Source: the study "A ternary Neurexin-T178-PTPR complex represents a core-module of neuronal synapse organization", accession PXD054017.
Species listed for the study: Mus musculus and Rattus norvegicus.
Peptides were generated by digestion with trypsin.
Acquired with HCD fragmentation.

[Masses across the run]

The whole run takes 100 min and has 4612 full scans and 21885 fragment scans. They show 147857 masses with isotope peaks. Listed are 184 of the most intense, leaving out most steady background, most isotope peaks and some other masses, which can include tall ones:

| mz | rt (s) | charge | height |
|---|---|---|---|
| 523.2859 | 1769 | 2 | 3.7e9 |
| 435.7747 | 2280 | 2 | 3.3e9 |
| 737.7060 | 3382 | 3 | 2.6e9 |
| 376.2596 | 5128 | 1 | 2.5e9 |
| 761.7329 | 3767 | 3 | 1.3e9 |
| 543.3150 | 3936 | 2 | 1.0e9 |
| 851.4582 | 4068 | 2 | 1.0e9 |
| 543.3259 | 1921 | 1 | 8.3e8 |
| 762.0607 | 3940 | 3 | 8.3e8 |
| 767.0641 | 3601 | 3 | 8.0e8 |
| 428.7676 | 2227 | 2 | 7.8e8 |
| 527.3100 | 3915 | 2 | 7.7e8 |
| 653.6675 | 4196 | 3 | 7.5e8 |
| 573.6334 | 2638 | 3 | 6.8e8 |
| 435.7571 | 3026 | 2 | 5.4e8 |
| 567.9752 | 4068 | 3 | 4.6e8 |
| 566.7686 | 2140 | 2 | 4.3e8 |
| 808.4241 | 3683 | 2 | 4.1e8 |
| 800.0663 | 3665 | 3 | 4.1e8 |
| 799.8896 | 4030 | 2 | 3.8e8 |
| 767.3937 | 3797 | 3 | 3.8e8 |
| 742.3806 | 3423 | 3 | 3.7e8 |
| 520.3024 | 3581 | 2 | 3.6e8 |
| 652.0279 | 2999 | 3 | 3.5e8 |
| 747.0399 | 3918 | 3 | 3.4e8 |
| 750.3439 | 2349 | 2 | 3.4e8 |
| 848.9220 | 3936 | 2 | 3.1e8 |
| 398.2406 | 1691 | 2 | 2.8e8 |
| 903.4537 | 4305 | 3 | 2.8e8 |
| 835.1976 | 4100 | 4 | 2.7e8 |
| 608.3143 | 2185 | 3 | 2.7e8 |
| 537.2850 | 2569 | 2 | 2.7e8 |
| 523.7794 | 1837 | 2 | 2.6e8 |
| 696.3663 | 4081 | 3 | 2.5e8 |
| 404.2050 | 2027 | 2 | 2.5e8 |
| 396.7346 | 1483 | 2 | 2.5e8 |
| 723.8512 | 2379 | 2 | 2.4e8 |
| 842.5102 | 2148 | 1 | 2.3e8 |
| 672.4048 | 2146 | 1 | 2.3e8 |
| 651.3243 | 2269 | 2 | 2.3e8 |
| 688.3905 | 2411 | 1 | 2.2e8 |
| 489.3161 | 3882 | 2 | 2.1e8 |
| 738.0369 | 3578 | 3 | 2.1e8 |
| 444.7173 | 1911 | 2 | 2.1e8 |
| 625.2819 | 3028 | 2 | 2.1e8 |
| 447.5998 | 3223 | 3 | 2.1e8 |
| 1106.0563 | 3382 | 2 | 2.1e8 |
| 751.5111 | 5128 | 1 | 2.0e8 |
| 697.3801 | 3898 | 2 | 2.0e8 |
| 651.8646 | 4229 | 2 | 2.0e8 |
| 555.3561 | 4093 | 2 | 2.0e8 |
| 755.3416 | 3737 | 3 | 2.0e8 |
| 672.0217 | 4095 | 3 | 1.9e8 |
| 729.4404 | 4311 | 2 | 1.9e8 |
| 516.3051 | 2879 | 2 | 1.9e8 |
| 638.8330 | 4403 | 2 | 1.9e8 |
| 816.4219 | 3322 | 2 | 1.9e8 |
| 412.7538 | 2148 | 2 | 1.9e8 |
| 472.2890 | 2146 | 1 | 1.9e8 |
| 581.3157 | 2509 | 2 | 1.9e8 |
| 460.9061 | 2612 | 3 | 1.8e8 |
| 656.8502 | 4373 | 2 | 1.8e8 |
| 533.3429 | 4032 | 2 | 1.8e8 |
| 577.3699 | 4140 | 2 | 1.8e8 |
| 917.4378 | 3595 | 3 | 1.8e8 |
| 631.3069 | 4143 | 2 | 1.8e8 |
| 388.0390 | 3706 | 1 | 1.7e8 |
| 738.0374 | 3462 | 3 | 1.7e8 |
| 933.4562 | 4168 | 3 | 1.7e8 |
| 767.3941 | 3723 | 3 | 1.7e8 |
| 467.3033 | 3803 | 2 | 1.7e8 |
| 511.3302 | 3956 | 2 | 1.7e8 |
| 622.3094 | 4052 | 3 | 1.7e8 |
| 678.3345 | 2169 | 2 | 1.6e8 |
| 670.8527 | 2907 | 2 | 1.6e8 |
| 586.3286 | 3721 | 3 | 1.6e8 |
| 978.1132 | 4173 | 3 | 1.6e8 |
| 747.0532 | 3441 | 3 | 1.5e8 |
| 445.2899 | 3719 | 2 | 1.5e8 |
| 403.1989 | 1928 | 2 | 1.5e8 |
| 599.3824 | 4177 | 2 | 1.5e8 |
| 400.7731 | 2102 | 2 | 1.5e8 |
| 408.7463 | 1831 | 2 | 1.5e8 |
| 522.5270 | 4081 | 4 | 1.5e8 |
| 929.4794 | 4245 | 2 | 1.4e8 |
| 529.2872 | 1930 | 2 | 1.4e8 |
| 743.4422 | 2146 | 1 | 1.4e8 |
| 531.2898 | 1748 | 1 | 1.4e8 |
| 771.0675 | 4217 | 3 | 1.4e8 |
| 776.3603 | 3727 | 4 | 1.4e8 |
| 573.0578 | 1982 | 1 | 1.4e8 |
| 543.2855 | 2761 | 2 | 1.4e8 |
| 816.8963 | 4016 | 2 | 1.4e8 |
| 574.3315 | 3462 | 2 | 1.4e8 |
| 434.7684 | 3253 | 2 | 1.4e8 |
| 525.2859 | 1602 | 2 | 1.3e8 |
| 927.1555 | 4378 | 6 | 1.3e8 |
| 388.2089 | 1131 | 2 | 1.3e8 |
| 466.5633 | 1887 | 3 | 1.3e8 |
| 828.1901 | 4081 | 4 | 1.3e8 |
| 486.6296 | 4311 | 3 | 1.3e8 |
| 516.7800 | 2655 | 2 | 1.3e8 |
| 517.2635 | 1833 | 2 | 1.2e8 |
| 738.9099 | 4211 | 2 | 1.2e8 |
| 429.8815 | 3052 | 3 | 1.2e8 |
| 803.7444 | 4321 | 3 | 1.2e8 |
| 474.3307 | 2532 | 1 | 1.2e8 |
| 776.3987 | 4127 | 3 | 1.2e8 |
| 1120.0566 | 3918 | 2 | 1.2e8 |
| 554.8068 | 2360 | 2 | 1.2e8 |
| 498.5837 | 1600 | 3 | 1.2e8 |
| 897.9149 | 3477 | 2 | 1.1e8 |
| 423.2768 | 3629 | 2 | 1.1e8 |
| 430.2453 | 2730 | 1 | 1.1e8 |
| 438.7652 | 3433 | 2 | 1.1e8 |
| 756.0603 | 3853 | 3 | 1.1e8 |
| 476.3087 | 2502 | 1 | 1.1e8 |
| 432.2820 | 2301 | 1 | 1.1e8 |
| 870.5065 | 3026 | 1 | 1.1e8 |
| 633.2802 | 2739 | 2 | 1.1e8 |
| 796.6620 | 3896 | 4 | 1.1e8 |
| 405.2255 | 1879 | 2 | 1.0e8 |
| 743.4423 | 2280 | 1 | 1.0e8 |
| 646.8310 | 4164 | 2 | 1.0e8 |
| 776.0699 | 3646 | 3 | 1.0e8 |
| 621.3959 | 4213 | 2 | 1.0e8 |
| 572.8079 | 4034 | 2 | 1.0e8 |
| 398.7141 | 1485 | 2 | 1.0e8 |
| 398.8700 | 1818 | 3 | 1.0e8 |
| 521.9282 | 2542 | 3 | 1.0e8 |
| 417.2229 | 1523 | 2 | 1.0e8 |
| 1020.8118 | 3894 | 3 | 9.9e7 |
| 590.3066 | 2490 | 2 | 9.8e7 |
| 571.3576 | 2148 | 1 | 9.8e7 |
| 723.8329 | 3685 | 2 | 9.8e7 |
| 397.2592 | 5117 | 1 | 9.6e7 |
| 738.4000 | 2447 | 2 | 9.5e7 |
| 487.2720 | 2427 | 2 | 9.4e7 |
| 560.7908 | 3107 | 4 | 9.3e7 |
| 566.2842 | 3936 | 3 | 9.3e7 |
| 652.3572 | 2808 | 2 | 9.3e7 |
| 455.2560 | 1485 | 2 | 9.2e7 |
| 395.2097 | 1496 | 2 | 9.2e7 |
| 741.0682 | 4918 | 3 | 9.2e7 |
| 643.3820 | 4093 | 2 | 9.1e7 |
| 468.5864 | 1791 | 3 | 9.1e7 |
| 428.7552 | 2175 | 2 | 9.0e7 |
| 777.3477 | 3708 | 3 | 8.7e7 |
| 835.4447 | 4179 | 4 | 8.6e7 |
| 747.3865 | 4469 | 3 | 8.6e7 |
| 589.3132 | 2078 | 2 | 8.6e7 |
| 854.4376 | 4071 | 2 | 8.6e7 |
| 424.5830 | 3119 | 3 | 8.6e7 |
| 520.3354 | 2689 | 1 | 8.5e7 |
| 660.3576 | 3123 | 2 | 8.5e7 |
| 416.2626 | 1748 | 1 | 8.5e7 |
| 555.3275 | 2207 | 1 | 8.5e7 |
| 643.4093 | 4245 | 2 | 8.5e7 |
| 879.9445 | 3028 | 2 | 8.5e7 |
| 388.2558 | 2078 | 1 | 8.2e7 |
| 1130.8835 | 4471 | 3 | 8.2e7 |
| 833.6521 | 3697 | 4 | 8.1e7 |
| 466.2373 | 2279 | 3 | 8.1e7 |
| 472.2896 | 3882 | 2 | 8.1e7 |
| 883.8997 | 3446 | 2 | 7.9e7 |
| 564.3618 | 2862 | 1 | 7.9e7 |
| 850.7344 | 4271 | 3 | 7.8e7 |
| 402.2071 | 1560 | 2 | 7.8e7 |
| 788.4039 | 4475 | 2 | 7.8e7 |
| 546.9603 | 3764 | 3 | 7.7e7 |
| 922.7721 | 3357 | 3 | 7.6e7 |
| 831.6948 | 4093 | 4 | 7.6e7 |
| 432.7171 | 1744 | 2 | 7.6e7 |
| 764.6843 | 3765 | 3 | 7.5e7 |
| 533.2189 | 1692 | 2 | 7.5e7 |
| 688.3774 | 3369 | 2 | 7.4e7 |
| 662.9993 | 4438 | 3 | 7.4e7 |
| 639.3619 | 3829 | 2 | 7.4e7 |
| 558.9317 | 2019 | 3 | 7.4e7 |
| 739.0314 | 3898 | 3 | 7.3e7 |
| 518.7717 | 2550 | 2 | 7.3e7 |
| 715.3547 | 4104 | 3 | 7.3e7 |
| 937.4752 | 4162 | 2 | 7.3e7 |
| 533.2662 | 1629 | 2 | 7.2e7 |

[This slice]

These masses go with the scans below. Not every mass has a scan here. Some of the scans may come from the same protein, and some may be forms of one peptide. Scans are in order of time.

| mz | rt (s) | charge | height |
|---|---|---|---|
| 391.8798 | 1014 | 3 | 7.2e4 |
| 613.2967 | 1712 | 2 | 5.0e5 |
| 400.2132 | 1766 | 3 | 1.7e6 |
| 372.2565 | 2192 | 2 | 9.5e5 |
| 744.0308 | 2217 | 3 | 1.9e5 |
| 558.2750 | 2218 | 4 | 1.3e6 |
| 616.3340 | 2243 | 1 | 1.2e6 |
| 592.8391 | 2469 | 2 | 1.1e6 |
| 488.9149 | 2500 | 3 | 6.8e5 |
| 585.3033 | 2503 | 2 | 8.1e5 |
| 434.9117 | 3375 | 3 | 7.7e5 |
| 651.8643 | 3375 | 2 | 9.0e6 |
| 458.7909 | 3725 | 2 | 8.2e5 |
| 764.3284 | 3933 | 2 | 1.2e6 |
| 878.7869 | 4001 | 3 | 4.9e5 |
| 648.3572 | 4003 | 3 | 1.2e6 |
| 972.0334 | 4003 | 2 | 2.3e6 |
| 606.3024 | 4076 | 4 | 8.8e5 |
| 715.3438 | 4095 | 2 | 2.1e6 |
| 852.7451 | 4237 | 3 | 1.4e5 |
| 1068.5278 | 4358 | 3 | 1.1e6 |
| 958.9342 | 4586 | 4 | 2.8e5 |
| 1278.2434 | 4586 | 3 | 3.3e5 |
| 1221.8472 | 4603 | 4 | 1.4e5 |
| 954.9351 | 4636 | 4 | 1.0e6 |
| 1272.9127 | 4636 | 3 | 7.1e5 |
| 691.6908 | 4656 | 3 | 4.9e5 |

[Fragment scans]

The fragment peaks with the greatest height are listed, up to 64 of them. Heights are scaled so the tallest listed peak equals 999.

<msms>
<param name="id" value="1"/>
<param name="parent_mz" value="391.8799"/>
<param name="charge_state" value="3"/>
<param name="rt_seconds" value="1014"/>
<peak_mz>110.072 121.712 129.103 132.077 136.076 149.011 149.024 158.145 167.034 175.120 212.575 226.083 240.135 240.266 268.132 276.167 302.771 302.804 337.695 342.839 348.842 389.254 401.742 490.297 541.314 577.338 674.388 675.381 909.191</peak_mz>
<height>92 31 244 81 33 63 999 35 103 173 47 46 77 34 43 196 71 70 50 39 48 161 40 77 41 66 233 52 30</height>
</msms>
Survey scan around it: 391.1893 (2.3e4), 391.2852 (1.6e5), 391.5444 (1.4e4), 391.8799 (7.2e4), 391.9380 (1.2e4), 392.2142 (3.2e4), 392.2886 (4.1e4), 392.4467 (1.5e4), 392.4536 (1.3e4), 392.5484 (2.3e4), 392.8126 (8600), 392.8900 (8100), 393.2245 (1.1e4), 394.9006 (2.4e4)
Explained peaks:
175.120,y1 +R
276.167,y2 +T
389.254,y3 +L
490.297,y4 +T
577.338,y5 +S
674.388,y6 +P
337.695,y6++
401.742,y7++ +K
226.083,b2-NH3
Top candidate: NQEKPSTLTR, almost certain

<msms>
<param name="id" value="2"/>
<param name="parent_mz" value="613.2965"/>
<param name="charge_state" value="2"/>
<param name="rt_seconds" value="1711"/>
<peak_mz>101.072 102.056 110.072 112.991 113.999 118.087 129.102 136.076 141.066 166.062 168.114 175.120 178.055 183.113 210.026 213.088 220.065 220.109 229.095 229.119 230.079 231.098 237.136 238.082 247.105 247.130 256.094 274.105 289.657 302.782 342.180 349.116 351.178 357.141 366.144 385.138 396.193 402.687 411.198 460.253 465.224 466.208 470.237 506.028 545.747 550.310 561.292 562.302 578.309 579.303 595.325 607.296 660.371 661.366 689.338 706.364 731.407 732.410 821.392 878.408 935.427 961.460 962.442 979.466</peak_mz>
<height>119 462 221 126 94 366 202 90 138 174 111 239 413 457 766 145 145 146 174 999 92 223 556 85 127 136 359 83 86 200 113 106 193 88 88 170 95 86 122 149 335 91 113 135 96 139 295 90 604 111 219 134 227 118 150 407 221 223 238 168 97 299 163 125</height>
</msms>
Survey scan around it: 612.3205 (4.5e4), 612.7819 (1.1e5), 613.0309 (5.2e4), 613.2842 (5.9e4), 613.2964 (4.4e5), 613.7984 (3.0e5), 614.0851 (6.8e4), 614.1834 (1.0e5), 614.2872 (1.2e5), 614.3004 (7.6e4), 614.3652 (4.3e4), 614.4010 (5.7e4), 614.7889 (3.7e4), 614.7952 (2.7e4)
Explained peaks:
118.087,y1 +V
247.130,y2 +E
237.136,b2 +VH
351.178,b3 +N
465.224,b4 +N
578.309,b5 +L
289.657,b5++
706.364,b6 +Q
821.392,b7 +D
411.198,b7++
878.408,b8 +G
979.466,b9 +T
229.119,y2-H2O
689.338,b6-NH3
402.687,b7-NH3++
961.460,b9-H2O
962.442,b9-NH3
545.747,b10-H2O++
550.310,a5
256.094,internal-DGT-H2O
274.105,internal-DGT
342.180,internal-NNL
470.237,internal-NNLQ
101.072,immonium Q
102.056,immonium E
110.072,immonium H
Top candidate: VHNNLQDGTEV, almost certain

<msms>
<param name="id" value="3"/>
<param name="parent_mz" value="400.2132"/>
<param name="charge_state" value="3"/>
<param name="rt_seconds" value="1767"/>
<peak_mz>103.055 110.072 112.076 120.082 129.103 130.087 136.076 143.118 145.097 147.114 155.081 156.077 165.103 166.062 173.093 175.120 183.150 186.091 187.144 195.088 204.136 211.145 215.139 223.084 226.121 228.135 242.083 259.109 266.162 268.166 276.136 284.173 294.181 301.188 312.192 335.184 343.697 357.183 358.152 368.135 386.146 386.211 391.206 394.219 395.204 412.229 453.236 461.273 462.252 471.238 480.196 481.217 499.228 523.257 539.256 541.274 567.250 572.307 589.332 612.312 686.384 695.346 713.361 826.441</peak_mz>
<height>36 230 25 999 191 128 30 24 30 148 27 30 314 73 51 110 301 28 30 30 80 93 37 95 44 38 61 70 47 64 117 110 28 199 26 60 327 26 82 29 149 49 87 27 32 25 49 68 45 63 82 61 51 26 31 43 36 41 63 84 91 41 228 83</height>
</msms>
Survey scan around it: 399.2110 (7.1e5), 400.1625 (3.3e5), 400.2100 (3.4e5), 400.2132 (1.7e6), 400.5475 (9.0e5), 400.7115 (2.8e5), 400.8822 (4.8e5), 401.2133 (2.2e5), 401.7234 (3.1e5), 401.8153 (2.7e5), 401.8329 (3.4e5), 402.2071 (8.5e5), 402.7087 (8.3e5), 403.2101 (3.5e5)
Explained peaks:
147.114,y1 +K
284.173,y2 +H
412.229,y3 +Q
541.274,y4 +E
612.312,y5 +A
713.361,y6 +T
357.183,y6++
826.441,y7 +L
462.252,y8++ +P
276.136,b2 +FQ
129.103,y1-H2O
130.087,y1-NH3
266.162,y2-H2O
394.219,y3-H2O
395.204,y3-NH3
523.257,y4-H2O
695.346,y6-H2O
259.109,b2-NH3
145.097,internal-TA-CO
155.081,internal-TA-H2O
173.093,internal-TA
183.150,internal-PL-CO
187.144,internal-LT-CO
211.145,internal-PL
215.139,internal-LT
226.121,internal-QP
294.181,internal-PLT-H2O
312.192,internal-PLT
110.072,immonium H
120.082,immonium F
Top candidate: FQPLTAEQHK, almost certain

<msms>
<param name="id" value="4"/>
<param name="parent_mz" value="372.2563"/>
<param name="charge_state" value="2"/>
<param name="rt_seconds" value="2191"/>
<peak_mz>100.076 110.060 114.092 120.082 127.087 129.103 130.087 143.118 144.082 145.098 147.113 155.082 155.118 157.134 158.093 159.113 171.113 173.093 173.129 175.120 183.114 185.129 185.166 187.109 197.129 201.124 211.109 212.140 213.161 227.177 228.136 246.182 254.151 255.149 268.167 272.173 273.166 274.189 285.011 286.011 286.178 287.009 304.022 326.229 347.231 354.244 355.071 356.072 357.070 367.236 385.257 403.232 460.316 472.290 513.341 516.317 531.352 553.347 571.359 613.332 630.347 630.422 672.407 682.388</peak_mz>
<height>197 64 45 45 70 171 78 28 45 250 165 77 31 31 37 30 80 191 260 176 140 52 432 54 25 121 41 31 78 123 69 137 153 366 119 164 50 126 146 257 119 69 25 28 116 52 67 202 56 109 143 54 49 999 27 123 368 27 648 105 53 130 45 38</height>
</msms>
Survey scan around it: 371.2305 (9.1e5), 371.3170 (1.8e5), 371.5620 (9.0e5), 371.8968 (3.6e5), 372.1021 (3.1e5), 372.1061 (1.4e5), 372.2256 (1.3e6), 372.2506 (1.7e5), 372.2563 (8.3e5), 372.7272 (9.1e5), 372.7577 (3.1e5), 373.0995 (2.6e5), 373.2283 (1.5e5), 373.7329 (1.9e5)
Explained peaks:
147.113,y1 +K
246.182,y2 +V
347.231,y3 +T
460.316,y4 +L
531.352,y5 +A
630.422,y6 +V
213.161,b2 +IV
129.103,y1-H2O
130.087,y1-NH3
513.341,y5-H2O
185.166,a2
Top candidate: IVALTVK, almost certain

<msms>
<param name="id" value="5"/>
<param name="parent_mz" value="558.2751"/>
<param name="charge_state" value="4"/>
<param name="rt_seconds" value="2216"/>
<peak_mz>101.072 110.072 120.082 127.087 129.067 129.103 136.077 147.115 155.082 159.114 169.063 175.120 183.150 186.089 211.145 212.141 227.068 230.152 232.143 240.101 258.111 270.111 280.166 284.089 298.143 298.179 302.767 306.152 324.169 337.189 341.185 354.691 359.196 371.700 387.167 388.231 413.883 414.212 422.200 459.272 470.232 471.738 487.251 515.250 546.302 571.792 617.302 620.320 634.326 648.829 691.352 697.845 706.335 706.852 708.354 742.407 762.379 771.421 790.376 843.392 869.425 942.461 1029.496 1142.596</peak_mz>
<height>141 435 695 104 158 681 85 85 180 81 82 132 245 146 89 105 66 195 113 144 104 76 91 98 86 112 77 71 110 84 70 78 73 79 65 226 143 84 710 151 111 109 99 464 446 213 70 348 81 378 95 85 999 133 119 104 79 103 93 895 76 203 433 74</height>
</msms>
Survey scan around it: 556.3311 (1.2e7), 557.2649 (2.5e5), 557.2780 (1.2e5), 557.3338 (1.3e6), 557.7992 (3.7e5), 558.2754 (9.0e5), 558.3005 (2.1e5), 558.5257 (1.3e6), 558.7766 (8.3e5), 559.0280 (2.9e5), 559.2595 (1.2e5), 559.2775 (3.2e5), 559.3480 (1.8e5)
Explained peaks:
175.120,y1 +R
232.143,y2 +G
388.231,y4 +GV
459.272,y5 +A
546.302,y6 +S
706.335,y7 +C[+57.0215]
843.392,y8 +H
422.200,y8++
942.461,y9 +V
471.738,y9++
1029.496,y10 +S
515.250,y10++
1142.596,y11 +I
571.792,y11++
620.320,y12++ +P
413.883,y12+++
648.829,y13++ +G
230.152,b2 +TK
359.196,b3 +E
487.251,b4 +Q
634.326,b5 +F
691.352,b6 +G
697.845,y14-NH3++
790.376,y16-NH3++
212.141,b2-H2O
341.185,b3-H2O
470.232,b4-NH3
617.302,b5-NH3
127.087,internal-GP-CO
129.067,internal-AG
155.082,internal-GP
183.150,internal-PI-CO
186.089,internal-GQ
211.145,internal-PI
240.101,internal-EQ-H2O
258.111,internal-EQ
270.111,internal-DGP
280.166,internal-PIS-H2O
298.179,internal-PIS
324.169,internal-SVH
101.072,immonium Q
110.072,immonium H
120.082,immonium F
Top candidate: TKEQFGQDGPISVHC[+57.0215]SAGVGR, almost certain

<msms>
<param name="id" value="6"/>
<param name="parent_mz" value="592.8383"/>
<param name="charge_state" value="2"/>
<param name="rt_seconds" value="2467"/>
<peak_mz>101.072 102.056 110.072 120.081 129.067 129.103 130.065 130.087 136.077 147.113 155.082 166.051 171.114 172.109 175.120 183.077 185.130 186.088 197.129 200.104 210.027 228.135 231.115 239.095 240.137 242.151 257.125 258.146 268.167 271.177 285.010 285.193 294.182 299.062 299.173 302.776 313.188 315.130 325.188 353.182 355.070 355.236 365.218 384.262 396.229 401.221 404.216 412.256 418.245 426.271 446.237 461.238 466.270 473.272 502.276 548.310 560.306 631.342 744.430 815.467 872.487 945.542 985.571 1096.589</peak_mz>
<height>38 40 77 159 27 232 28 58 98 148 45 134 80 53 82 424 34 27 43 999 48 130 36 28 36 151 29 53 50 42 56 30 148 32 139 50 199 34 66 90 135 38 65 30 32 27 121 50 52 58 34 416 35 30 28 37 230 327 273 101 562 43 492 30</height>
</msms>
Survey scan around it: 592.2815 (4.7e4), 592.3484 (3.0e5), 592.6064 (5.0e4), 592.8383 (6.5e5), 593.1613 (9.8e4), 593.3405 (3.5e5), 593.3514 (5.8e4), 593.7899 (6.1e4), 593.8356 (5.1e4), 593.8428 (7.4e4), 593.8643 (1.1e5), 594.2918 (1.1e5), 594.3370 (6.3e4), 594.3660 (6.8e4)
Explained peaks:
147.113,y1 +K
461.238,y4 +AEN
872.487,y8
985.571,y9 +L
200.104,b2 +QA
313.188,b3 +L
426.271,b4 +I
129.103,y1-H2O
130.087,y1-NH3
183.077,b2-NH3
101.072,a1
172.109,a2
285.193,a3
129.067,internal-GA
185.130,internal-AL
186.088,internal-QG
242.151,internal-LQ
257.125,internal-QGA
299.173,internal-LQG
315.130,internal-AEN
355.236,internal-ILQ
412.256,internal-ILQG
102.056,immonium E
Top candidate: QALILQGAENK, less likely

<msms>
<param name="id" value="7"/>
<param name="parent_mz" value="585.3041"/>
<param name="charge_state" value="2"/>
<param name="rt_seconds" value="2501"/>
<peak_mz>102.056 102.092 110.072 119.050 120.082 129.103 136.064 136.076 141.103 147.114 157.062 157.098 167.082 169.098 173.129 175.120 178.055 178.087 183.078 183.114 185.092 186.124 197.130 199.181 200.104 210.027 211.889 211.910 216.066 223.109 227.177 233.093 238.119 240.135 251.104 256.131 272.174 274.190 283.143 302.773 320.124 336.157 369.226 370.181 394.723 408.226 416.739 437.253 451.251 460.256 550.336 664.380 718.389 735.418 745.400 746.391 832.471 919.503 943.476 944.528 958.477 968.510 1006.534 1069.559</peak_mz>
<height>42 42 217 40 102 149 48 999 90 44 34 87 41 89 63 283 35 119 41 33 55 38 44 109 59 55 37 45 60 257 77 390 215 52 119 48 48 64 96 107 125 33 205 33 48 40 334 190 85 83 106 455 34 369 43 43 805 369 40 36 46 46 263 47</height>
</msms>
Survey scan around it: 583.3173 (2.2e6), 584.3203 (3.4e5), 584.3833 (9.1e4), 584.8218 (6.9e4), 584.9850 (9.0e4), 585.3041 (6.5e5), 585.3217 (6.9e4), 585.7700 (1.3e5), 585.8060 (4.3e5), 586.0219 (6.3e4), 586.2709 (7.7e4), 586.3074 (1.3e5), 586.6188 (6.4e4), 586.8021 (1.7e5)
Explained peaks:
175.120,y1 +R
274.190,y2 +V
437.253,y3 +Y
550.336,y4 +L
664.380,y5 +N
735.418,y6 +A
832.471,y7 +P
416.739,y7++
919.503,y8 +S
460.256,y8++
1006.534,y9 +S
251.104,b2 +YS
718.389,y6-NH3
408.226,y7-NH3++
451.251,y8-H2O++
233.093,b2-H2O
320.124,b3-H2O
223.109,a2
141.103,internal-PA-CO
157.098,internal-SP-CO
167.082,internal-SP-H2O
169.098,internal-PA
185.092,internal-SP
238.119,internal-SPA-H2O
256.131,internal-SPA
283.143,internal-PAN
136.076,immonium Y
Top candidate: YSSPANLYVR, almost certain

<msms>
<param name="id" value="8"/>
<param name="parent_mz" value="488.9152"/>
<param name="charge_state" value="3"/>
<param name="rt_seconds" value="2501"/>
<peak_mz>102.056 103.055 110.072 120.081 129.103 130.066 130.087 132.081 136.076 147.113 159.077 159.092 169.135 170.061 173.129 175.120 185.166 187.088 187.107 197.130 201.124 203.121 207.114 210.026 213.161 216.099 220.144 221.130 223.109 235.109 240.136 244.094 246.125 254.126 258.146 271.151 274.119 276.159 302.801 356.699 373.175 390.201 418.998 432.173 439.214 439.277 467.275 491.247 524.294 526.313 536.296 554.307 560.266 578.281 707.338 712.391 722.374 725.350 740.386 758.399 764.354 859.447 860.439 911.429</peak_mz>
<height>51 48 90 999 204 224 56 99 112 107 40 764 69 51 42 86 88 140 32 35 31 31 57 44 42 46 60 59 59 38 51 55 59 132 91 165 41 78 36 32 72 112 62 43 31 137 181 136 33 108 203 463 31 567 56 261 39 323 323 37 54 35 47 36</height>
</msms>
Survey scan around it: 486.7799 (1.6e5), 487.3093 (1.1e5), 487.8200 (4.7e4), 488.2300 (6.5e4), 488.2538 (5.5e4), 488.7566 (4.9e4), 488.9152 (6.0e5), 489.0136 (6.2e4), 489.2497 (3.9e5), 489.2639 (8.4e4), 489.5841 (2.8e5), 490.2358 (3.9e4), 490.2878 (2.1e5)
Explained peaks:
147.113,y1 +K
276.159,y2 +E
390.201,y3 +N
491.247,y4 +T
246.125,y4++
578.281,y5 +S
725.350,y6 +F
911.429,y7 +W
271.151,b2 +NR
467.275,b4 +PV
554.307,b5 +S
740.386,b6 +W
129.103,y1-H2O
130.087,y1-NH3
258.146,y2-H2O
373.175,y3-NH3
187.088,y3-NH3++
560.266,y5-H2O
707.338,y6-H2O
254.126,b2-NH3
536.296,b5-H2O
722.374,b6-H2O
439.277,a4
526.313,a5
712.391,a6
169.135,internal-PV-CO
187.107,internal-VS
197.130,internal-PV
207.114,internal-FS-CO
216.099,internal-TN
235.109,internal-FS
244.094,internal-NE
274.119,internal-SW
432.173,internal-STNE
102.056,immonium E
120.081,immonium F
159.092,immonium W
Top candidate: NRPVSWFSTNEK, almost certain

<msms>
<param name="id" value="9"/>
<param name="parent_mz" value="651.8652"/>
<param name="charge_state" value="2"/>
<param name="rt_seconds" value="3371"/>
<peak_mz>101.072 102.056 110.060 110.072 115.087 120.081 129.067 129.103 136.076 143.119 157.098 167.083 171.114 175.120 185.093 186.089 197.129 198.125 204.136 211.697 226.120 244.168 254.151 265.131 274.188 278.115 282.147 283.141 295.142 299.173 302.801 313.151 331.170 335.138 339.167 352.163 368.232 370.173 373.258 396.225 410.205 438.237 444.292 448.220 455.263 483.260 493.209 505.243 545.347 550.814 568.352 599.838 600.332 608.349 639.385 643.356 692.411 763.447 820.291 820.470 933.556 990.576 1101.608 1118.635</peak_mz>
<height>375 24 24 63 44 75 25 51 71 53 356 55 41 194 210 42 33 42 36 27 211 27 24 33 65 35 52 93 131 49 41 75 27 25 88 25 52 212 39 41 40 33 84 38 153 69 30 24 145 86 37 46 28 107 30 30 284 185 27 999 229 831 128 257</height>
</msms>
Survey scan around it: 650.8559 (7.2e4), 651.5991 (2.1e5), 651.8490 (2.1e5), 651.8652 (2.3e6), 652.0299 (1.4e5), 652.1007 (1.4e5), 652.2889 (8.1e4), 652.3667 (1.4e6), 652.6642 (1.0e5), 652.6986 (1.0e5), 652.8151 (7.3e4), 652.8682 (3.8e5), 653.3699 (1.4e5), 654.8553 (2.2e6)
Explained peaks:
175.120,y1 +R
274.188,y2 +V
373.258,y3 +V
444.292,y4 +A
545.347,y5 +T
692.411,y6 +F
763.447,y7 +A
820.470,y8 +G
933.556,y9 +L
990.576,y10 +G
1118.635,y11 +Q
608.349,y12++ +P
185.093,b2 +SP
313.151,b3 +Q
370.173,b4 +G
483.260,b5 +L
1101.608,y11-NH3
550.814,y11-H2O++
599.838,y12-NH3++
167.083,b2-H2O
295.142,b3-H2O
352.163,b4-H2O
157.098,a2
455.263,a5
643.356,precursor-NH3++
129.067,internal-GA
143.119,internal-GL-CO
171.114,internal-GL
186.089,internal-QG
198.125,internal-PQ-CO
226.120,internal-PQ
283.141,internal-PQG
299.173,internal-QGL
396.225,internal-PQGL
101.072,immonium Q
120.081,immonium F
Top candidate: SPQGLGAFTAVVR, almost certain

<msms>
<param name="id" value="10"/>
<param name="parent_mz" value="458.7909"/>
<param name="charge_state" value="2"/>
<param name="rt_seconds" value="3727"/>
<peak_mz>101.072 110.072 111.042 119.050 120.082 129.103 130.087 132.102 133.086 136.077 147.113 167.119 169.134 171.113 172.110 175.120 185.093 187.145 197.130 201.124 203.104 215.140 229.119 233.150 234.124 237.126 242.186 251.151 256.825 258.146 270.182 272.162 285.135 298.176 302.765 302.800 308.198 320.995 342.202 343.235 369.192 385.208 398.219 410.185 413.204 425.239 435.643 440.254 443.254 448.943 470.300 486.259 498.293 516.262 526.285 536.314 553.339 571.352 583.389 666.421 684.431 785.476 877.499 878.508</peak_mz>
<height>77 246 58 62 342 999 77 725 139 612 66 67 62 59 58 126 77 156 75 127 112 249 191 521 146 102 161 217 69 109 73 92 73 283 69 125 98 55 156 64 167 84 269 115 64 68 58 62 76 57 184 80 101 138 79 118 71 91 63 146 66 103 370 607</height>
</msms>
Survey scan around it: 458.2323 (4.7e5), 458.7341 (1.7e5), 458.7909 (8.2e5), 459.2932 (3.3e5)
Explained peaks:
132.102,y1 +L
233.150,y2 +T
242.186,b2 +LK
470.300,b4 +LD
583.389,b5 +L
684.431,b6 +T
785.476,b7 +T
215.140,y2-H2O
666.421,b6-H2O
342.202,internal-LDL
443.254,internal-LDLT
Top candidate: LKLDLTTL, almost certain

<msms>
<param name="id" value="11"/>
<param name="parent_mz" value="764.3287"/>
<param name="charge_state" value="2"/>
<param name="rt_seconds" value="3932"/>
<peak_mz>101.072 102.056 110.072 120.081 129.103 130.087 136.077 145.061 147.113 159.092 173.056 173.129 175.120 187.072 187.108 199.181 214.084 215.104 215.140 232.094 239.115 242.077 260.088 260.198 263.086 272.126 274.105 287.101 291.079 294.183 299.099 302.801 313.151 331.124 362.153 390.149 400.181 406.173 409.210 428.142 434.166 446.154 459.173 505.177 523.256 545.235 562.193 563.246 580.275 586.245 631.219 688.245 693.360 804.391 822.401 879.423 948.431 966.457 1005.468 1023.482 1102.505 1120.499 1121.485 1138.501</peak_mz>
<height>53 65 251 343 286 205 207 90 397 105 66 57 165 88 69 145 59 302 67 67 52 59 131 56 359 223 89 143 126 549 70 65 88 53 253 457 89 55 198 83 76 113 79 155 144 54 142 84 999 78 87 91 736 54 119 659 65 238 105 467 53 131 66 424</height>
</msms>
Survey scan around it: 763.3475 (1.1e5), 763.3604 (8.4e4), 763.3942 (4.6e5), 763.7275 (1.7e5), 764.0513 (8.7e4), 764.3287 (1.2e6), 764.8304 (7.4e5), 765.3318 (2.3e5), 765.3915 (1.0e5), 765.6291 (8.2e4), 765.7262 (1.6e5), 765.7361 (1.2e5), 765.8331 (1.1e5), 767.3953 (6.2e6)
Explained peaks:
147.113,y1 +K
294.183,y2 +F
409.210,y3 +D
523.256,y4 +N
580.275,y5 +G
693.360,y6 +I
822.401,y7 +E
879.423,y8 +G
966.457,y9 +S
1023.482,y10 +G
1138.501,y11 +D
291.079,b2 +C[+39.9949]F
390.149,b3 +V
505.177,b4 +D
562.193,b5 +G
129.103,y1-H2O
130.087,y1-NH3
563.246,y5-NH3
804.391,y7-H2O
1005.468,y10-H2O
1120.499,y11-H2O
1121.485,y11-NH3
631.219,b6-H2O
688.245,b7-H2O
263.086,a2
362.153,a3
145.061,internal-GS
173.056,internal-DG
187.072,internal-GE
187.108,internal-VD-CO
215.104,internal-VD
242.077,internal-DGS-H2O
260.088,internal-DGS
272.126,internal-VDG
274.105,internal-SGE
287.101,internal-GND
331.124,internal-GSGE
400.181,internal-IGND
434.166,internal-GNDF
102.056,immonium E
120.081,immonium F
Top candidate: C[+39.9949]FVDGSGEIGNDFK, more likely than not

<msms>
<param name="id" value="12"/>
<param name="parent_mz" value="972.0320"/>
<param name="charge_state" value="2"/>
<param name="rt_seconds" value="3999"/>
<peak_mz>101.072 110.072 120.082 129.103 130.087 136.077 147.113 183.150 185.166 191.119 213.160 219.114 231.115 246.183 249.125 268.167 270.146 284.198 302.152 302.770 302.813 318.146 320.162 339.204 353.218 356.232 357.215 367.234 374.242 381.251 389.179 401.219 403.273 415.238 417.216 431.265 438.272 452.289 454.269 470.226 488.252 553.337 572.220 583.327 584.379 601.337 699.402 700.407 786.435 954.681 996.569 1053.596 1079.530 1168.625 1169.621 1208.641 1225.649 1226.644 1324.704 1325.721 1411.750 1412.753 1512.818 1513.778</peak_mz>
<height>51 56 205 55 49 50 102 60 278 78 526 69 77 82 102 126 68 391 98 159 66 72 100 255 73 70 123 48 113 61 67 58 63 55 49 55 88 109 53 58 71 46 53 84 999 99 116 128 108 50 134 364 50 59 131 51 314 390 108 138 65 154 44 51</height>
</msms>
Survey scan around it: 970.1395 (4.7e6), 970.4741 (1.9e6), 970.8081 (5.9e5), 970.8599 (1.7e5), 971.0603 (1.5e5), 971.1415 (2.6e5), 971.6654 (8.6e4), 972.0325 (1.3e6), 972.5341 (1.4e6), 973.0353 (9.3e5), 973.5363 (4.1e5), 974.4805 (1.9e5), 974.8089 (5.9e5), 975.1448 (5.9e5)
Explained peaks:
147.113,y1 +K
246.183,y2 +V
374.242,y3 +Q
584.379,y5 +PI
699.402,y6 +D
786.435,y7 +S
996.569,y9 +PL
1053.596,y10 +G
1168.625,y11 +D
1225.649,y12 +G
1324.704,y13 +V
1411.750,y14 +S
213.160,b2 +VL
284.198,b3 +A
431.265,b4 +F
129.103,y1-H2O
130.087,y1-NH3
356.232,y3-H2O
357.215,y3-NH3
601.337,b6-H2O
700.407,b7-H2O
1226.644,b13-H2O
185.166,a2
403.273,a4
191.119,internal-AF-CO
219.114,internal-AF
231.115,internal-FT-H2O
249.125,internal-FT
268.167,internal-GPL
302.152,internal-AFT-H2O
320.162,internal-AFT
339.204,internal-PIQ
438.272,internal-PIQV
101.072,immonium Q
120.082,immonium F
Top candidate: VLAFTSVGDGPLSDPIQVK, almost certain

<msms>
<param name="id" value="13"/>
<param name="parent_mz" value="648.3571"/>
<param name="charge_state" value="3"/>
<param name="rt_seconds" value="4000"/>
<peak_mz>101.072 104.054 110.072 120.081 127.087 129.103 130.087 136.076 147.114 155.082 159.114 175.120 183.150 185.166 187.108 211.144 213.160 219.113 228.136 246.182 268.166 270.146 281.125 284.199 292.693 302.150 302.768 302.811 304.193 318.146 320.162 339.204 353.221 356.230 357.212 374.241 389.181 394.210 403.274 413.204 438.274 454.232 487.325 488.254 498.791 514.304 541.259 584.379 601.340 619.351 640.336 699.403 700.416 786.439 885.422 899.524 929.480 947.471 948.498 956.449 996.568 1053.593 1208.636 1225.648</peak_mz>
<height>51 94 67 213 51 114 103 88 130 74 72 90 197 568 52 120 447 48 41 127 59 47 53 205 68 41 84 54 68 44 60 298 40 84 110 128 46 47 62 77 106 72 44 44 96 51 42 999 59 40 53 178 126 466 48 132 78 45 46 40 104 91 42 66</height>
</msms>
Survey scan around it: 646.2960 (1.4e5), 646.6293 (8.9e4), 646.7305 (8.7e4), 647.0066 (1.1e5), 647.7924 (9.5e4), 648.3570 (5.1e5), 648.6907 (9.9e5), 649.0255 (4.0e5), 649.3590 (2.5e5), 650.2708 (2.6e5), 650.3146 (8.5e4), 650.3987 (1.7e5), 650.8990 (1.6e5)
Same neutral mass as scan 12, at another charge and at about the same time. Recurring here: that scan's y2, y3, y5, y6, y7, y9, y10 and y12.
Explained peaks:
147.114,y1 +K
246.182,y2 +V
374.241,y3 +Q
487.325,y4 +I
584.379,y5 +P
292.693,y5++
699.403,y6 +D
786.439,y7 +S
899.524,y8 +L
996.568,y9 +P
498.791,y9++
1053.593,y10 +G
1225.648,y12 +GD
213.160,b2 +VL
284.199,b3 +A
619.351,b6 +FTS
129.103,y1-H2O
130.087,y1-NH3
356.230,y3-H2O
357.212,y3-NH3
514.304,b5-H2O
601.340,b6-H2O
929.480,b10-H2O
185.166,a2
127.087,internal-GP-CO
155.082,internal-GP
159.114,internal-SV-CO
183.150,internal-PL-CO
187.108,internal-SV
211.144,internal-PL
219.113,internal-AF
228.136,internal-QV
268.166,internal-GPL
302.150,internal-AFT-H2O
320.162,internal-AFT
339.204,internal-PIQ
413.204,internal-PLSD
438.274,internal-PIQV
454.232,internal-DPIQ
101.072,immonium Q
120.081,immonium F
Top candidate: VLAFTSVGDGPLSDPIQVK, almost certain

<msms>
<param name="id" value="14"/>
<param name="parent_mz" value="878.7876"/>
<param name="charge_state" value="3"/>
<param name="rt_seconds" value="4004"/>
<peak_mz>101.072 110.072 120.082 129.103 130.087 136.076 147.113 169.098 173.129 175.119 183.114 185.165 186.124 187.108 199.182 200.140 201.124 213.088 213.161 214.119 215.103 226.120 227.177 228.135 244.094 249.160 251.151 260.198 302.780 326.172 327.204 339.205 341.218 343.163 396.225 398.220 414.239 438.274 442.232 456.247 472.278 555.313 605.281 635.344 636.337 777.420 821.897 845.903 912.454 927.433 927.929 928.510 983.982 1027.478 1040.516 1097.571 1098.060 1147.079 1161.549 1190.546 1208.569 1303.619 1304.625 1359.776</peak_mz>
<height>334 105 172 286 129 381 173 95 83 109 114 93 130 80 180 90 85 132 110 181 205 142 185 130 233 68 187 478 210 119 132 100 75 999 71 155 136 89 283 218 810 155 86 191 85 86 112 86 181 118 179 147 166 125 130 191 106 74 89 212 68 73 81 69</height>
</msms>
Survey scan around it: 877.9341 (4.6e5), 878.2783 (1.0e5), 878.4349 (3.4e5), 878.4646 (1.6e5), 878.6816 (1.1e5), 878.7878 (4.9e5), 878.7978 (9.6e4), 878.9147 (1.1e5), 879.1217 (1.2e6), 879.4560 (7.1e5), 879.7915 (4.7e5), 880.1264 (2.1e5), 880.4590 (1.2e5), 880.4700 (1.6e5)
Explained peaks:
147.113,y1 +K
260.198,y2 +L
472.278,y4 +PD
635.344,y5 +Y
912.454,y7 +NY
1027.478,y8 +D
1190.546,y9 +Y
1303.619,y10 +I
845.903,y14++
927.433,y15++ +Y
983.982,y16++ +L
1040.516,y17++ +I
215.103,b2 +VD
343.163,b3 +Q
442.232,b4 +V
555.313,b5 +I
129.103,y1-H2O
130.087,y1-NH3
187.108,a2
414.239,a4
185.165,internal-VI-CO
199.182,internal-II-CO
200.140,internal-QV-CO
213.088,internal-PD
213.161,internal-VI
227.177,internal-II
228.135,internal-QV
244.094,internal-DQ
326.172,internal-PDL
341.218,internal-QVI
456.247,internal-DQVI
101.072,immonium Q
136.076,immonium Y
927.929,y15++ 13C
1304.625,y10 13C
Top candidate: VDQVIILYSGDKIYDNYYPDLK, almost certain

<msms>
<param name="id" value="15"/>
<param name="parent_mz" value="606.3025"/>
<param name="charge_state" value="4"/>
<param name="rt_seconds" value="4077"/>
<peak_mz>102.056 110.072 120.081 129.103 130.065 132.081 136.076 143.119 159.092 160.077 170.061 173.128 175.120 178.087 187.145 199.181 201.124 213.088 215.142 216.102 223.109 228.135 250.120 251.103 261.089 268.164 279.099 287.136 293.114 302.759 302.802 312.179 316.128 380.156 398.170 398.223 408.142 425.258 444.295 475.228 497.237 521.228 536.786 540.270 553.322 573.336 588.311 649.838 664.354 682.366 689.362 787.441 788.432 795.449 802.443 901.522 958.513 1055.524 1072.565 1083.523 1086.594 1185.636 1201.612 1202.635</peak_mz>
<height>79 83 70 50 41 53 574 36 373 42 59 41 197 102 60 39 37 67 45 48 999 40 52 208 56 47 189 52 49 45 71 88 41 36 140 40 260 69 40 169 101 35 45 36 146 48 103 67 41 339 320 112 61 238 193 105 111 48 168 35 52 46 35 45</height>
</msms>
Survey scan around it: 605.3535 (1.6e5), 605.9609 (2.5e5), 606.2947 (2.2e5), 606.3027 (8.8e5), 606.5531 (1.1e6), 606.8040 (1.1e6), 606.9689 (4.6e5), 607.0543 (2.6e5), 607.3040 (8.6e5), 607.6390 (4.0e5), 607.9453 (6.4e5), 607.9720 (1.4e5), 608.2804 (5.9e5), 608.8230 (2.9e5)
Explained peaks:
175.120,y1 +R
312.179,y2 +H
553.322,y4 +QI
682.366,y5 +E
795.449,y6 +L
958.513,y7 +Y
1072.565,y8 +N
536.786,y8++
1185.636,y9 +I
251.103,b2 +SY
664.354,y5-H2O
1055.524,y8-NH3
223.109,a2
173.128,internal-SL-CO
201.124,internal-SL
228.135,internal-IN
316.128,internal-WE
102.056,immonium E
110.072,immonium H
136.076,immonium Y
159.092,immonium W
Top candidate: SYWEDNKNSLINYLEQIHR, almost certain

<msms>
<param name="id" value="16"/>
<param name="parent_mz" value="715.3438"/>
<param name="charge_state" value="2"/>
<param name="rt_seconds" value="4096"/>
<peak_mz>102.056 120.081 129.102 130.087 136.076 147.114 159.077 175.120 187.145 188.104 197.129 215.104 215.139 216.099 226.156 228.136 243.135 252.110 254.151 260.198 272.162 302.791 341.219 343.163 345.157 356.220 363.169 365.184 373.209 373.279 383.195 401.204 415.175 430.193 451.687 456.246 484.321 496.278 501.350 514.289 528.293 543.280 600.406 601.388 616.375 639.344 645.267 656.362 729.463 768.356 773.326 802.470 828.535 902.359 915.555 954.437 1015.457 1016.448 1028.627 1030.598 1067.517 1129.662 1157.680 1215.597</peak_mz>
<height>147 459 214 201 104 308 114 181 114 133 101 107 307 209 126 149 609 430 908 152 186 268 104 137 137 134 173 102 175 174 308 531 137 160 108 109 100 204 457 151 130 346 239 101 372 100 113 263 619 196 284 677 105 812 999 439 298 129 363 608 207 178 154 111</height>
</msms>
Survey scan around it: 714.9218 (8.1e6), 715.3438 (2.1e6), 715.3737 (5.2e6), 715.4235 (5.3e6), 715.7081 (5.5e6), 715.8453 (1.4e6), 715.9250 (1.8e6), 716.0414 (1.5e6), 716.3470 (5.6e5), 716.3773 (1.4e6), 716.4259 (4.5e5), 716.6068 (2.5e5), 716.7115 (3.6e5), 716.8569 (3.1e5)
Explained peaks:
175.120,y1 +R
768.356,y6
954.437,y7 +W
1067.517,y8 +L
216.099,b2 +NT
363.169,b3 +F
345.157,b3-H2O
188.104,a2
102.056,immonium E
120.081,immonium F
Top candidate: NTFLWTEFTDR, highly likely
Probably mixed in: GTIEILSDVQLIK/2 at m/z 714.92, with y1 147.114, b2 159.077, y2 260.198, b3 272.162, b4 401.204, b5 514.289, y7 802.470, y8 915.555, y10 1157.680

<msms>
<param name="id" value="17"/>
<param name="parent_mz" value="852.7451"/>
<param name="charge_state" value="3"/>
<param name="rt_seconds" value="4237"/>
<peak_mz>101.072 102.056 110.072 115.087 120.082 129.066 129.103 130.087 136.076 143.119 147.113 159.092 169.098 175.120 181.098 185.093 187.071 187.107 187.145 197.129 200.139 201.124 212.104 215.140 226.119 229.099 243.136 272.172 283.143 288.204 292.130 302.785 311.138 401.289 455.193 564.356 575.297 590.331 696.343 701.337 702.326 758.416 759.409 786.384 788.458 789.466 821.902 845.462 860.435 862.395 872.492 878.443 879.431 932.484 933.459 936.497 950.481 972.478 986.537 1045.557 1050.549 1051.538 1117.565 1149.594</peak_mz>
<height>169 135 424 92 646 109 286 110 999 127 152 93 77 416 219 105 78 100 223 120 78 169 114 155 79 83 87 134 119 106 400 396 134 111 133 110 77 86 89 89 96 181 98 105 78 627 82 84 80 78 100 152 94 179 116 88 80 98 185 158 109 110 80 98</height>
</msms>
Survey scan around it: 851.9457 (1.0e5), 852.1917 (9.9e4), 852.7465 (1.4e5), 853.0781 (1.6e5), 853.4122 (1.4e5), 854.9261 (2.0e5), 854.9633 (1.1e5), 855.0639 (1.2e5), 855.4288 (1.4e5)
Explained peaks:
175.120,y1 +R
288.204,y2 +L
401.289,y3 +I
564.356,y4 +Y
789.466,y6 +PQ
936.497,y7 +M[+15.9949]
1050.549,y8 +N
292.130,b2 +YQ
455.193,b3 +Y
701.337,b5 +FV
101.072,immonium Q
102.056,immonium E
120.082,immonium F
136.076,immonium Y
Top candidate: YQYFVVDPMAEYNM[+15.9949]PQYILR, highly likely

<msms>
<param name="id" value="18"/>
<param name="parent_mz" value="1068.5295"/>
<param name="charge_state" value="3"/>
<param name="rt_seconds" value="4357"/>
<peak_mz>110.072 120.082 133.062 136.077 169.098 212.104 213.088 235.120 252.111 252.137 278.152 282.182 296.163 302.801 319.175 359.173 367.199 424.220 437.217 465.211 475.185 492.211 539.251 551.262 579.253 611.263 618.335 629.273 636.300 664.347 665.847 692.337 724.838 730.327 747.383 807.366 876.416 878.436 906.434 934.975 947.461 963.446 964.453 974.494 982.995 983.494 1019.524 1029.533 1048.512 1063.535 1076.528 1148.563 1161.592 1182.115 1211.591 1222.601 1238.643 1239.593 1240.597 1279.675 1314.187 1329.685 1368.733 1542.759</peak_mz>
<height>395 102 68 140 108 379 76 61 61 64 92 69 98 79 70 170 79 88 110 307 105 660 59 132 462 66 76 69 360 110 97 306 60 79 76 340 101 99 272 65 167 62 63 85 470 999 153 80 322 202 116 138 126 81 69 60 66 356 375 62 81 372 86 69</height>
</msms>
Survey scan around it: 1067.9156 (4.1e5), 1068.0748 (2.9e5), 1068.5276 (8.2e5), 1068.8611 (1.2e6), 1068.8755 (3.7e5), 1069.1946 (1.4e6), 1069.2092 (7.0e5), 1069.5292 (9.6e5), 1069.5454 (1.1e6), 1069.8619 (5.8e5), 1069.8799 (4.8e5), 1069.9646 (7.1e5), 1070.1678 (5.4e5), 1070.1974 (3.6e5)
Explained peaks:
319.175,y3 +SGR
618.335,y5 +WL
747.383,y6 +E
876.416,y7 +E
947.461,y8 +A
1048.512,y9 +T
1161.592,y10 +L
1329.685,y12 +PA
982.995,y19++
296.163,b5++
963.446,b8 +QED
1076.528,b9 +L
1239.593,b10 +Y
974.494,y19-NH3++
1211.591,a10
282.182,internal-PAL
367.199,internal-PPTA
424.220,internal-PPTAG
539.251,internal-PTAGPD
120.082,immonium F
136.077,immonium Y
964.453,b8 13C
983.494,y19++ 13C
1240.597,b10 13C
Top candidate: KSDLFQEDLYPPTAGPDPALTAEEWLSGR, highly likely

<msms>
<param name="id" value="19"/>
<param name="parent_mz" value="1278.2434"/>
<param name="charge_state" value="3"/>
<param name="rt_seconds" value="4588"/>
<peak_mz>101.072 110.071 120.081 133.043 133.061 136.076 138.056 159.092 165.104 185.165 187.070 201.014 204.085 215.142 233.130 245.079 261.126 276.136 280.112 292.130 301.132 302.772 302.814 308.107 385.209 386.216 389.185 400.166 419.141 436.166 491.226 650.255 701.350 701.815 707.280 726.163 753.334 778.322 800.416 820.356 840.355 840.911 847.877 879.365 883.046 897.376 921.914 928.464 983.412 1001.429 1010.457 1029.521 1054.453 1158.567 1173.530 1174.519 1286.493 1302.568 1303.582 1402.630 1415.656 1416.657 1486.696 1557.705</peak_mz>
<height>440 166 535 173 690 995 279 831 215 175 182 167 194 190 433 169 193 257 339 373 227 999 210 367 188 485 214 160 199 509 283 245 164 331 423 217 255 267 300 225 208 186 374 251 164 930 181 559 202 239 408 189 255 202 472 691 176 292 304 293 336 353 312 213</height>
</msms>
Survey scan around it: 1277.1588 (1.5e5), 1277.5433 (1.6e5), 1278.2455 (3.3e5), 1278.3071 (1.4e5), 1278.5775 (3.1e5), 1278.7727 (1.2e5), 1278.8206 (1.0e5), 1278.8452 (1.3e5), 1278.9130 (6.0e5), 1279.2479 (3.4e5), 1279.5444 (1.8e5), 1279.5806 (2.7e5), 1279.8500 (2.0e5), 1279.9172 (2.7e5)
Explained peaks:
491.226,y4
753.334,y6 +FD
840.355,y7 +S
897.376,y8 +G
1010.457,y9 +L
1173.530,y10 +Y
1302.568,y11 +E
1415.656,y12 +L
1486.696,y13 +A
1557.705,y14 +A
386.216,b3 +TQR
701.350,b6 +PAM[+15.9949]
800.416,b7 +V
928.464,b8 +Q
1029.521,b9 +T
1158.567,b10 +E
1402.630,b12 +DE
701.815,b12++
879.365,y8-H2O
233.130,b4-H2O++
245.079,internal-ED
276.136,internal-QF
280.112,internal-FC[+57.0215]-CO
292.130,internal-YQ
301.132,internal-HY
308.107,internal-FC[+57.0215]
385.209,internal-AALE
400.166,internal-FDH
436.166,internal-QFC[+57.0215]
101.072,immonium Q
110.071,immonium H
120.081,immonium F
133.043,immonium C(cam)
136.076,immonium Y
1303.582,y11 13C
1416.657,y12 13C
Top candidate: TQRPAM[+15.9949]VQTEDEYQFC[+57.0215]FQAALEYLGSFDHYAT, almost certain

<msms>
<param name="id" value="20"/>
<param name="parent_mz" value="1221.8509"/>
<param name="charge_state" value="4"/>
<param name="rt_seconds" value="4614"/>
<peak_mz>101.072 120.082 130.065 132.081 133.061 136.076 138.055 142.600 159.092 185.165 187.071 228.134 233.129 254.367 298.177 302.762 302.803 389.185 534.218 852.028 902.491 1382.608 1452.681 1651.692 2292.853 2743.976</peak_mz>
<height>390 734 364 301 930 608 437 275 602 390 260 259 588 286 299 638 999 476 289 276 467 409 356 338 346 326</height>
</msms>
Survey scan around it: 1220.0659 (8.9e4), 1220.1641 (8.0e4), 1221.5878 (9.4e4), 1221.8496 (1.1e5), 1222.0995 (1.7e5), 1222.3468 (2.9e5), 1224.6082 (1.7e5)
Explained peaks: no assignments
Top candidate: no confident match

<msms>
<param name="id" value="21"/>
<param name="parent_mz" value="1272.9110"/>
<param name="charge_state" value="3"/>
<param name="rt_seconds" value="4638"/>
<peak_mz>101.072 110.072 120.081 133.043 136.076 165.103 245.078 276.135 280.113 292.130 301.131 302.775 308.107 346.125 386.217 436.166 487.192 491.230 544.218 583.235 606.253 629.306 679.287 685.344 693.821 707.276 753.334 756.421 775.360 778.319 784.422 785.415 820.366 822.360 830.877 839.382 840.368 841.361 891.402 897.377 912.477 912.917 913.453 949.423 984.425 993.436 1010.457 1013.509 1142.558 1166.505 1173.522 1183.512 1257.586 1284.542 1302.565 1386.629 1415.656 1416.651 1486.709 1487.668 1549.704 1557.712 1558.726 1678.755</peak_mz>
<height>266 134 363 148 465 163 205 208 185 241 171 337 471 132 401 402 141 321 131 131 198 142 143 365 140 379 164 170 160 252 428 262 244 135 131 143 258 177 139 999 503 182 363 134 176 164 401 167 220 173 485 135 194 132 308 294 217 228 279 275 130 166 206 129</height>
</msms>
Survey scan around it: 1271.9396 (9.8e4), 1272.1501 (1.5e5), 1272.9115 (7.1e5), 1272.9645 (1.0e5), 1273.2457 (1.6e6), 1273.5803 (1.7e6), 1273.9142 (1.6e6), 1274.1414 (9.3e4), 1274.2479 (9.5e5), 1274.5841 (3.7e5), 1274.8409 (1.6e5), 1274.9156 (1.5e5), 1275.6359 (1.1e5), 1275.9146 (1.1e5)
Relative to scan 19, this peptide measures about 16.00 Da lighter. The peaks in common include scan 19's y7, y8, y9, y10, y11, y12, y13 and y14. Moved by the same mass: scan 19's b6 to 685.344, b7 to 784.422, b8 to 912.477, b9 to 1013.509, b10 to 1142.558.
Explained peaks:
491.230,y4
606.253,y5 +D
753.334,y6 +F
840.368,y7 +S
897.377,y8 +G
1010.457,y9 +L
1173.522,y10 +Y
1302.565,y11 +E
1415.656,y12 +L
1486.709,y13 +A
1557.712,y14 +A
386.217,b3 +TQR
685.344,b6 +PAM
784.422,b7 +V
912.477,b8 +Q
1013.509,b9 +T
1142.558,b10 +E
1257.586,b11 +D
629.306,b11++
1386.629,b12 +E
693.821,b12++
1549.704,b13 +Y
775.360,b13++
839.382,b14++ +Q
912.917,b15++ +F
1284.542,y11-H2O
830.877,b14-NH3++
984.425,b16-NH3++
756.421,a7
245.078,internal-ED
276.135,internal-QF
280.113,internal-FC[+57.0215]-CO
292.130,internal-YQ
301.131,internal-HY
308.107,internal-FC[+57.0215]
346.125,internal-TED
436.166,internal-QFC[+57.0215]
487.192,internal-SFDH
583.235,internal-QFC[+57.0215]F
101.072,immonium Q
110.072,immonium H
120.081,immonium F
133.043,immonium C(cam)
136.076,immonium Y
1416.651,y12 13C
1558.726,y14 13C
Top candidate: TQRPAMVQTEDEYQFC[+57.0215]FQAALEYLGSFDHYAT, almost certain

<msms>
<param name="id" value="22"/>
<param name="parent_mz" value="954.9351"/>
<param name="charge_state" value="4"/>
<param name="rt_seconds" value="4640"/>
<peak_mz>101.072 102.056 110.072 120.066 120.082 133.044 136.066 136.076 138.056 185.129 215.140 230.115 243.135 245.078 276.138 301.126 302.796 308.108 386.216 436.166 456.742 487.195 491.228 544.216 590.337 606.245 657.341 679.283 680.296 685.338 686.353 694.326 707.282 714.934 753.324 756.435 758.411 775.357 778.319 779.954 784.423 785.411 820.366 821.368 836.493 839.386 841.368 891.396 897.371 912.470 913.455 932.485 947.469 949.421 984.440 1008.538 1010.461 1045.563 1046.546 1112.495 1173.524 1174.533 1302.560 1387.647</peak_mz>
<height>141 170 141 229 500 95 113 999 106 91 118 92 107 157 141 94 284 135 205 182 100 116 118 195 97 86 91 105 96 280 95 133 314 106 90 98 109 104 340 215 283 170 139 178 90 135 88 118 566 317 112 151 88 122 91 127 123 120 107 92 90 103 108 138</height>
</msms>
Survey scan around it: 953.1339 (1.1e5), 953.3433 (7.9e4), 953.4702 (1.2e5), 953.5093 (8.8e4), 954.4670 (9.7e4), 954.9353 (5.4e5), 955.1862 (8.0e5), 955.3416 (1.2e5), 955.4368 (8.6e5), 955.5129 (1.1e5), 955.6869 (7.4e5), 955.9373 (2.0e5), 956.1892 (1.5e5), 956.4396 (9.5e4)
The same neutral mass as scan 21, at another charge and at about the same time. Shared peaks include that scan's b14++, y4, y5, y6, y8, y9, y10 and y11.
Explained peaks:
120.066,y1 +T
491.228,y4 +HYA
606.245,y5 +D
753.324,y6 +F
897.371,y8 +GS
1010.461,y9 +L
1173.524,y10 +Y
1302.560,y11 +E
230.115,b2 +TQ
386.216,b3 +R
685.338,b6 +PAM
784.423,b7 +V
912.470,b8 +Q
456.742,b8++
775.357,b13++
839.386,b14++ +Q
102.056,y1-H2O
185.129,internal-AL
215.140,internal-LE-CO
243.135,internal-LE
245.078,internal-ED
308.108,internal-FC[+57.0215]
436.166,internal-QFC[+57.0215]
487.195,internal-SFDH
101.072,immonium Q
110.072,immonium H
120.082,immonium F
133.044,immonium C(cam)
136.076,immonium Y
1174.533,y10 13C
Top candidate: TQRPAMVQTEDEYQFC[+57.0215]FQAALEYLGSFDHYAT, highly likely

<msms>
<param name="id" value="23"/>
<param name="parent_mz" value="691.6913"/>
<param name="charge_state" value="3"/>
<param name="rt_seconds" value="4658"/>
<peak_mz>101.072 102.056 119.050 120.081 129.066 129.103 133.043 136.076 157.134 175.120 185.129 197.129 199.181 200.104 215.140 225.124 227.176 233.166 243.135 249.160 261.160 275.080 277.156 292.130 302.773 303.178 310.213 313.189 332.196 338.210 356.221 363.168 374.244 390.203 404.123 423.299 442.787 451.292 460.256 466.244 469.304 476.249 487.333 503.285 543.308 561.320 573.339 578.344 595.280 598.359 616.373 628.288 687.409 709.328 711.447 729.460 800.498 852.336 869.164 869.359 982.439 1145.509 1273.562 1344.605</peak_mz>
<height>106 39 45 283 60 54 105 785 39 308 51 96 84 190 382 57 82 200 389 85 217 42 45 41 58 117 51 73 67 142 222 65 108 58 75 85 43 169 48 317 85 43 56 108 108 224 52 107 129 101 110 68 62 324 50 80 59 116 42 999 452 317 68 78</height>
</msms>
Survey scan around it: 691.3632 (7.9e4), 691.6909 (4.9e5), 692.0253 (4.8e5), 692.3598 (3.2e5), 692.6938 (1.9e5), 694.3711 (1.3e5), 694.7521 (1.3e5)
Explained peaks:
175.120,y1 +R
303.178,y2 +Q
466.244,y3 +Y
595.280,y4 +E
709.328,y5 +N
869.359,y6 +C[+57.0215]
982.439,y7 +L
1145.509,y8 +Y
1273.562,y9 +Q
1344.605,y10 +A
243.135,b2 +EL
356.221,b3 +L
469.304,b4 +I
616.373,b5 +F
729.460,b6 +L
800.498,b7 +A
852.336,y6-NH3
628.288,y9-H2O++
225.124,b2-H2O
338.210,b3-H2O
451.292,b4-H2O
598.359,b5-H2O
711.447,b6-H2O
102.056,a1
215.140,a2
157.134,internal-LA-CO
185.129,internal-LA
199.181,internal-LL-CO
200.104,internal-AQ
227.176,internal-LL
233.166,internal-IF-CO
249.160,internal-YL-CO
261.160,internal-IF
275.080,internal-C[+57.0215]N
277.156,internal-YL
292.130,internal-QY
313.189,internal-LAQ
332.196,internal-FLA
363.168,internal-AQY
374.244,internal-LIF
404.123,internal-C[+57.0215]NE
460.256,internal-FLAQ
476.249,internal-LAQY
487.333,internal-LLIF
101.072,immonium Q
120.081,immonium F
133.043,immonium C(cam)
136.076,immonium Y
Top candidate: ELLIFLAQYLC[+57.0215]NEYQR, almost certain

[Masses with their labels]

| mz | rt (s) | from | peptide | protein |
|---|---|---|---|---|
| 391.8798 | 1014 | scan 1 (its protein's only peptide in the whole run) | NQEKPSTLTR | Cers6 (rests on one peptide) |
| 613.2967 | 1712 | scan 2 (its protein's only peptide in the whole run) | VHNNLQDGTEV | Fras1 (rests on one peptide) |
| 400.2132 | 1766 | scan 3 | FQPLTAEQHK | Tmem59l |
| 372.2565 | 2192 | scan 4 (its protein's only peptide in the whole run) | IVALTVK | Mrps15 (rests on one peptide) |
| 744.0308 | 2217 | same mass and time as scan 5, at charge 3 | TKEQFGQDGPISVHC[+57.0215]SAGVGR | Ptprs (or a close relative) |
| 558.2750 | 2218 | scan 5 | TKEQFGQDGPISVHC[+57.0215]SAGVGR | Ptprs (or a close relative) |
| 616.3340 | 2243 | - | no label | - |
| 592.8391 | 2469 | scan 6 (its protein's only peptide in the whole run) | QALILQGAENK (only a guess) | Dnah7, if the peptide is right (rests on one peptide) |
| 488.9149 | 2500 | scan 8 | NRPVSWFSTNEK | Cd47 (or a close relative) |
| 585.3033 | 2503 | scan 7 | YSSPANLYVR | Ptprs |
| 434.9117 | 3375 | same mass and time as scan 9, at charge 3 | SPQGLGAFTAVVR | Ptprs |
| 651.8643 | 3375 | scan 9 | SPQGLGAFTAVVR | Ptprs |
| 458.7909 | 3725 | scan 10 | LKLDLTTL | Tmem59l |
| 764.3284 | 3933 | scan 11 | C[+39.9949]FVDGSGEIGNDFK (uncertain) | Cxadr, if the peptide is right |
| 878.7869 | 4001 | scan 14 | VDQVIILYSGDKIYDNYYPDLK | Cxadr |
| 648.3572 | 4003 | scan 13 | VLAFTSVGDGPLSDPIQVK | Ptprs |
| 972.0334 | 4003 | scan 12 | VLAFTSVGDGPLSDPIQVK | Ptprs |
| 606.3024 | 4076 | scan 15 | SYWEDNKNSLINYLEQIHR | Cpe |
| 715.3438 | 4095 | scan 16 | NTFLWTEFTDR | Pip4p1 |
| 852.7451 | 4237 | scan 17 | YQYFVVDPMAEYNM[+15.9949]PQYILR | Ptprs (or a close relative) |
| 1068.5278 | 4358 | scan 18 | KSDLFQEDLYPPTAGPDPALTAEEWLSGR | Coro1a |
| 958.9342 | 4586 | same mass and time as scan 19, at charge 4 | TQRPAM[+15.9949]VQTEDEYQFC[+57.0215]FQAALEYLGSFDHYAT | Ptprs |
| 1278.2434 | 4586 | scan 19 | TQRPAM[+15.9949]VQTEDEYQFC[+57.0215]FQAALEYLGSFDHYAT | Ptprs |
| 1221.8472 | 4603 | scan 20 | no label | - |
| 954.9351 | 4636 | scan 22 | TQRPAMVQTEDEYQFC[+57.0215]FQAALEYLGSFDHYAT | Ptprs |
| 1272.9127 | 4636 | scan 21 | TQRPAMVQTEDEYQFC[+57.0215]FQAALEYLGSFDHYAT | Ptprs |
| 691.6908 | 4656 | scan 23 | ELLIFLAQYLC[+57.0215]NEYQR | Cpe |

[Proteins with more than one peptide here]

- Scans 3 and 10: 2 peptides of Transmembrane protein 59-like (Tmem59l, Q7TNI2, Mus musculus). These scans cover residues 293-302 and 330-337 of its 337 residues.
- Scans 5, 7, 9, 12, 13, 17, 19, 21 and 22: 6 peptides of Receptor-type tyrosine-protein phosphatase S (Ptprs, Q64605, Rattus norvegicus). These scans cover residues 217-226, 488-506, 585-597, 1761-1780, 1825-1845 and 1876-1907 of its 1907 residues. 2 of the peptides could also come from a close relative.
- Scans 15 and 23: 2 peptides of Carboxypeptidase E (Cpe, P15087, Rattus norvegicus). These scans cover residues 122-137 and 356-374 of its 476 residues.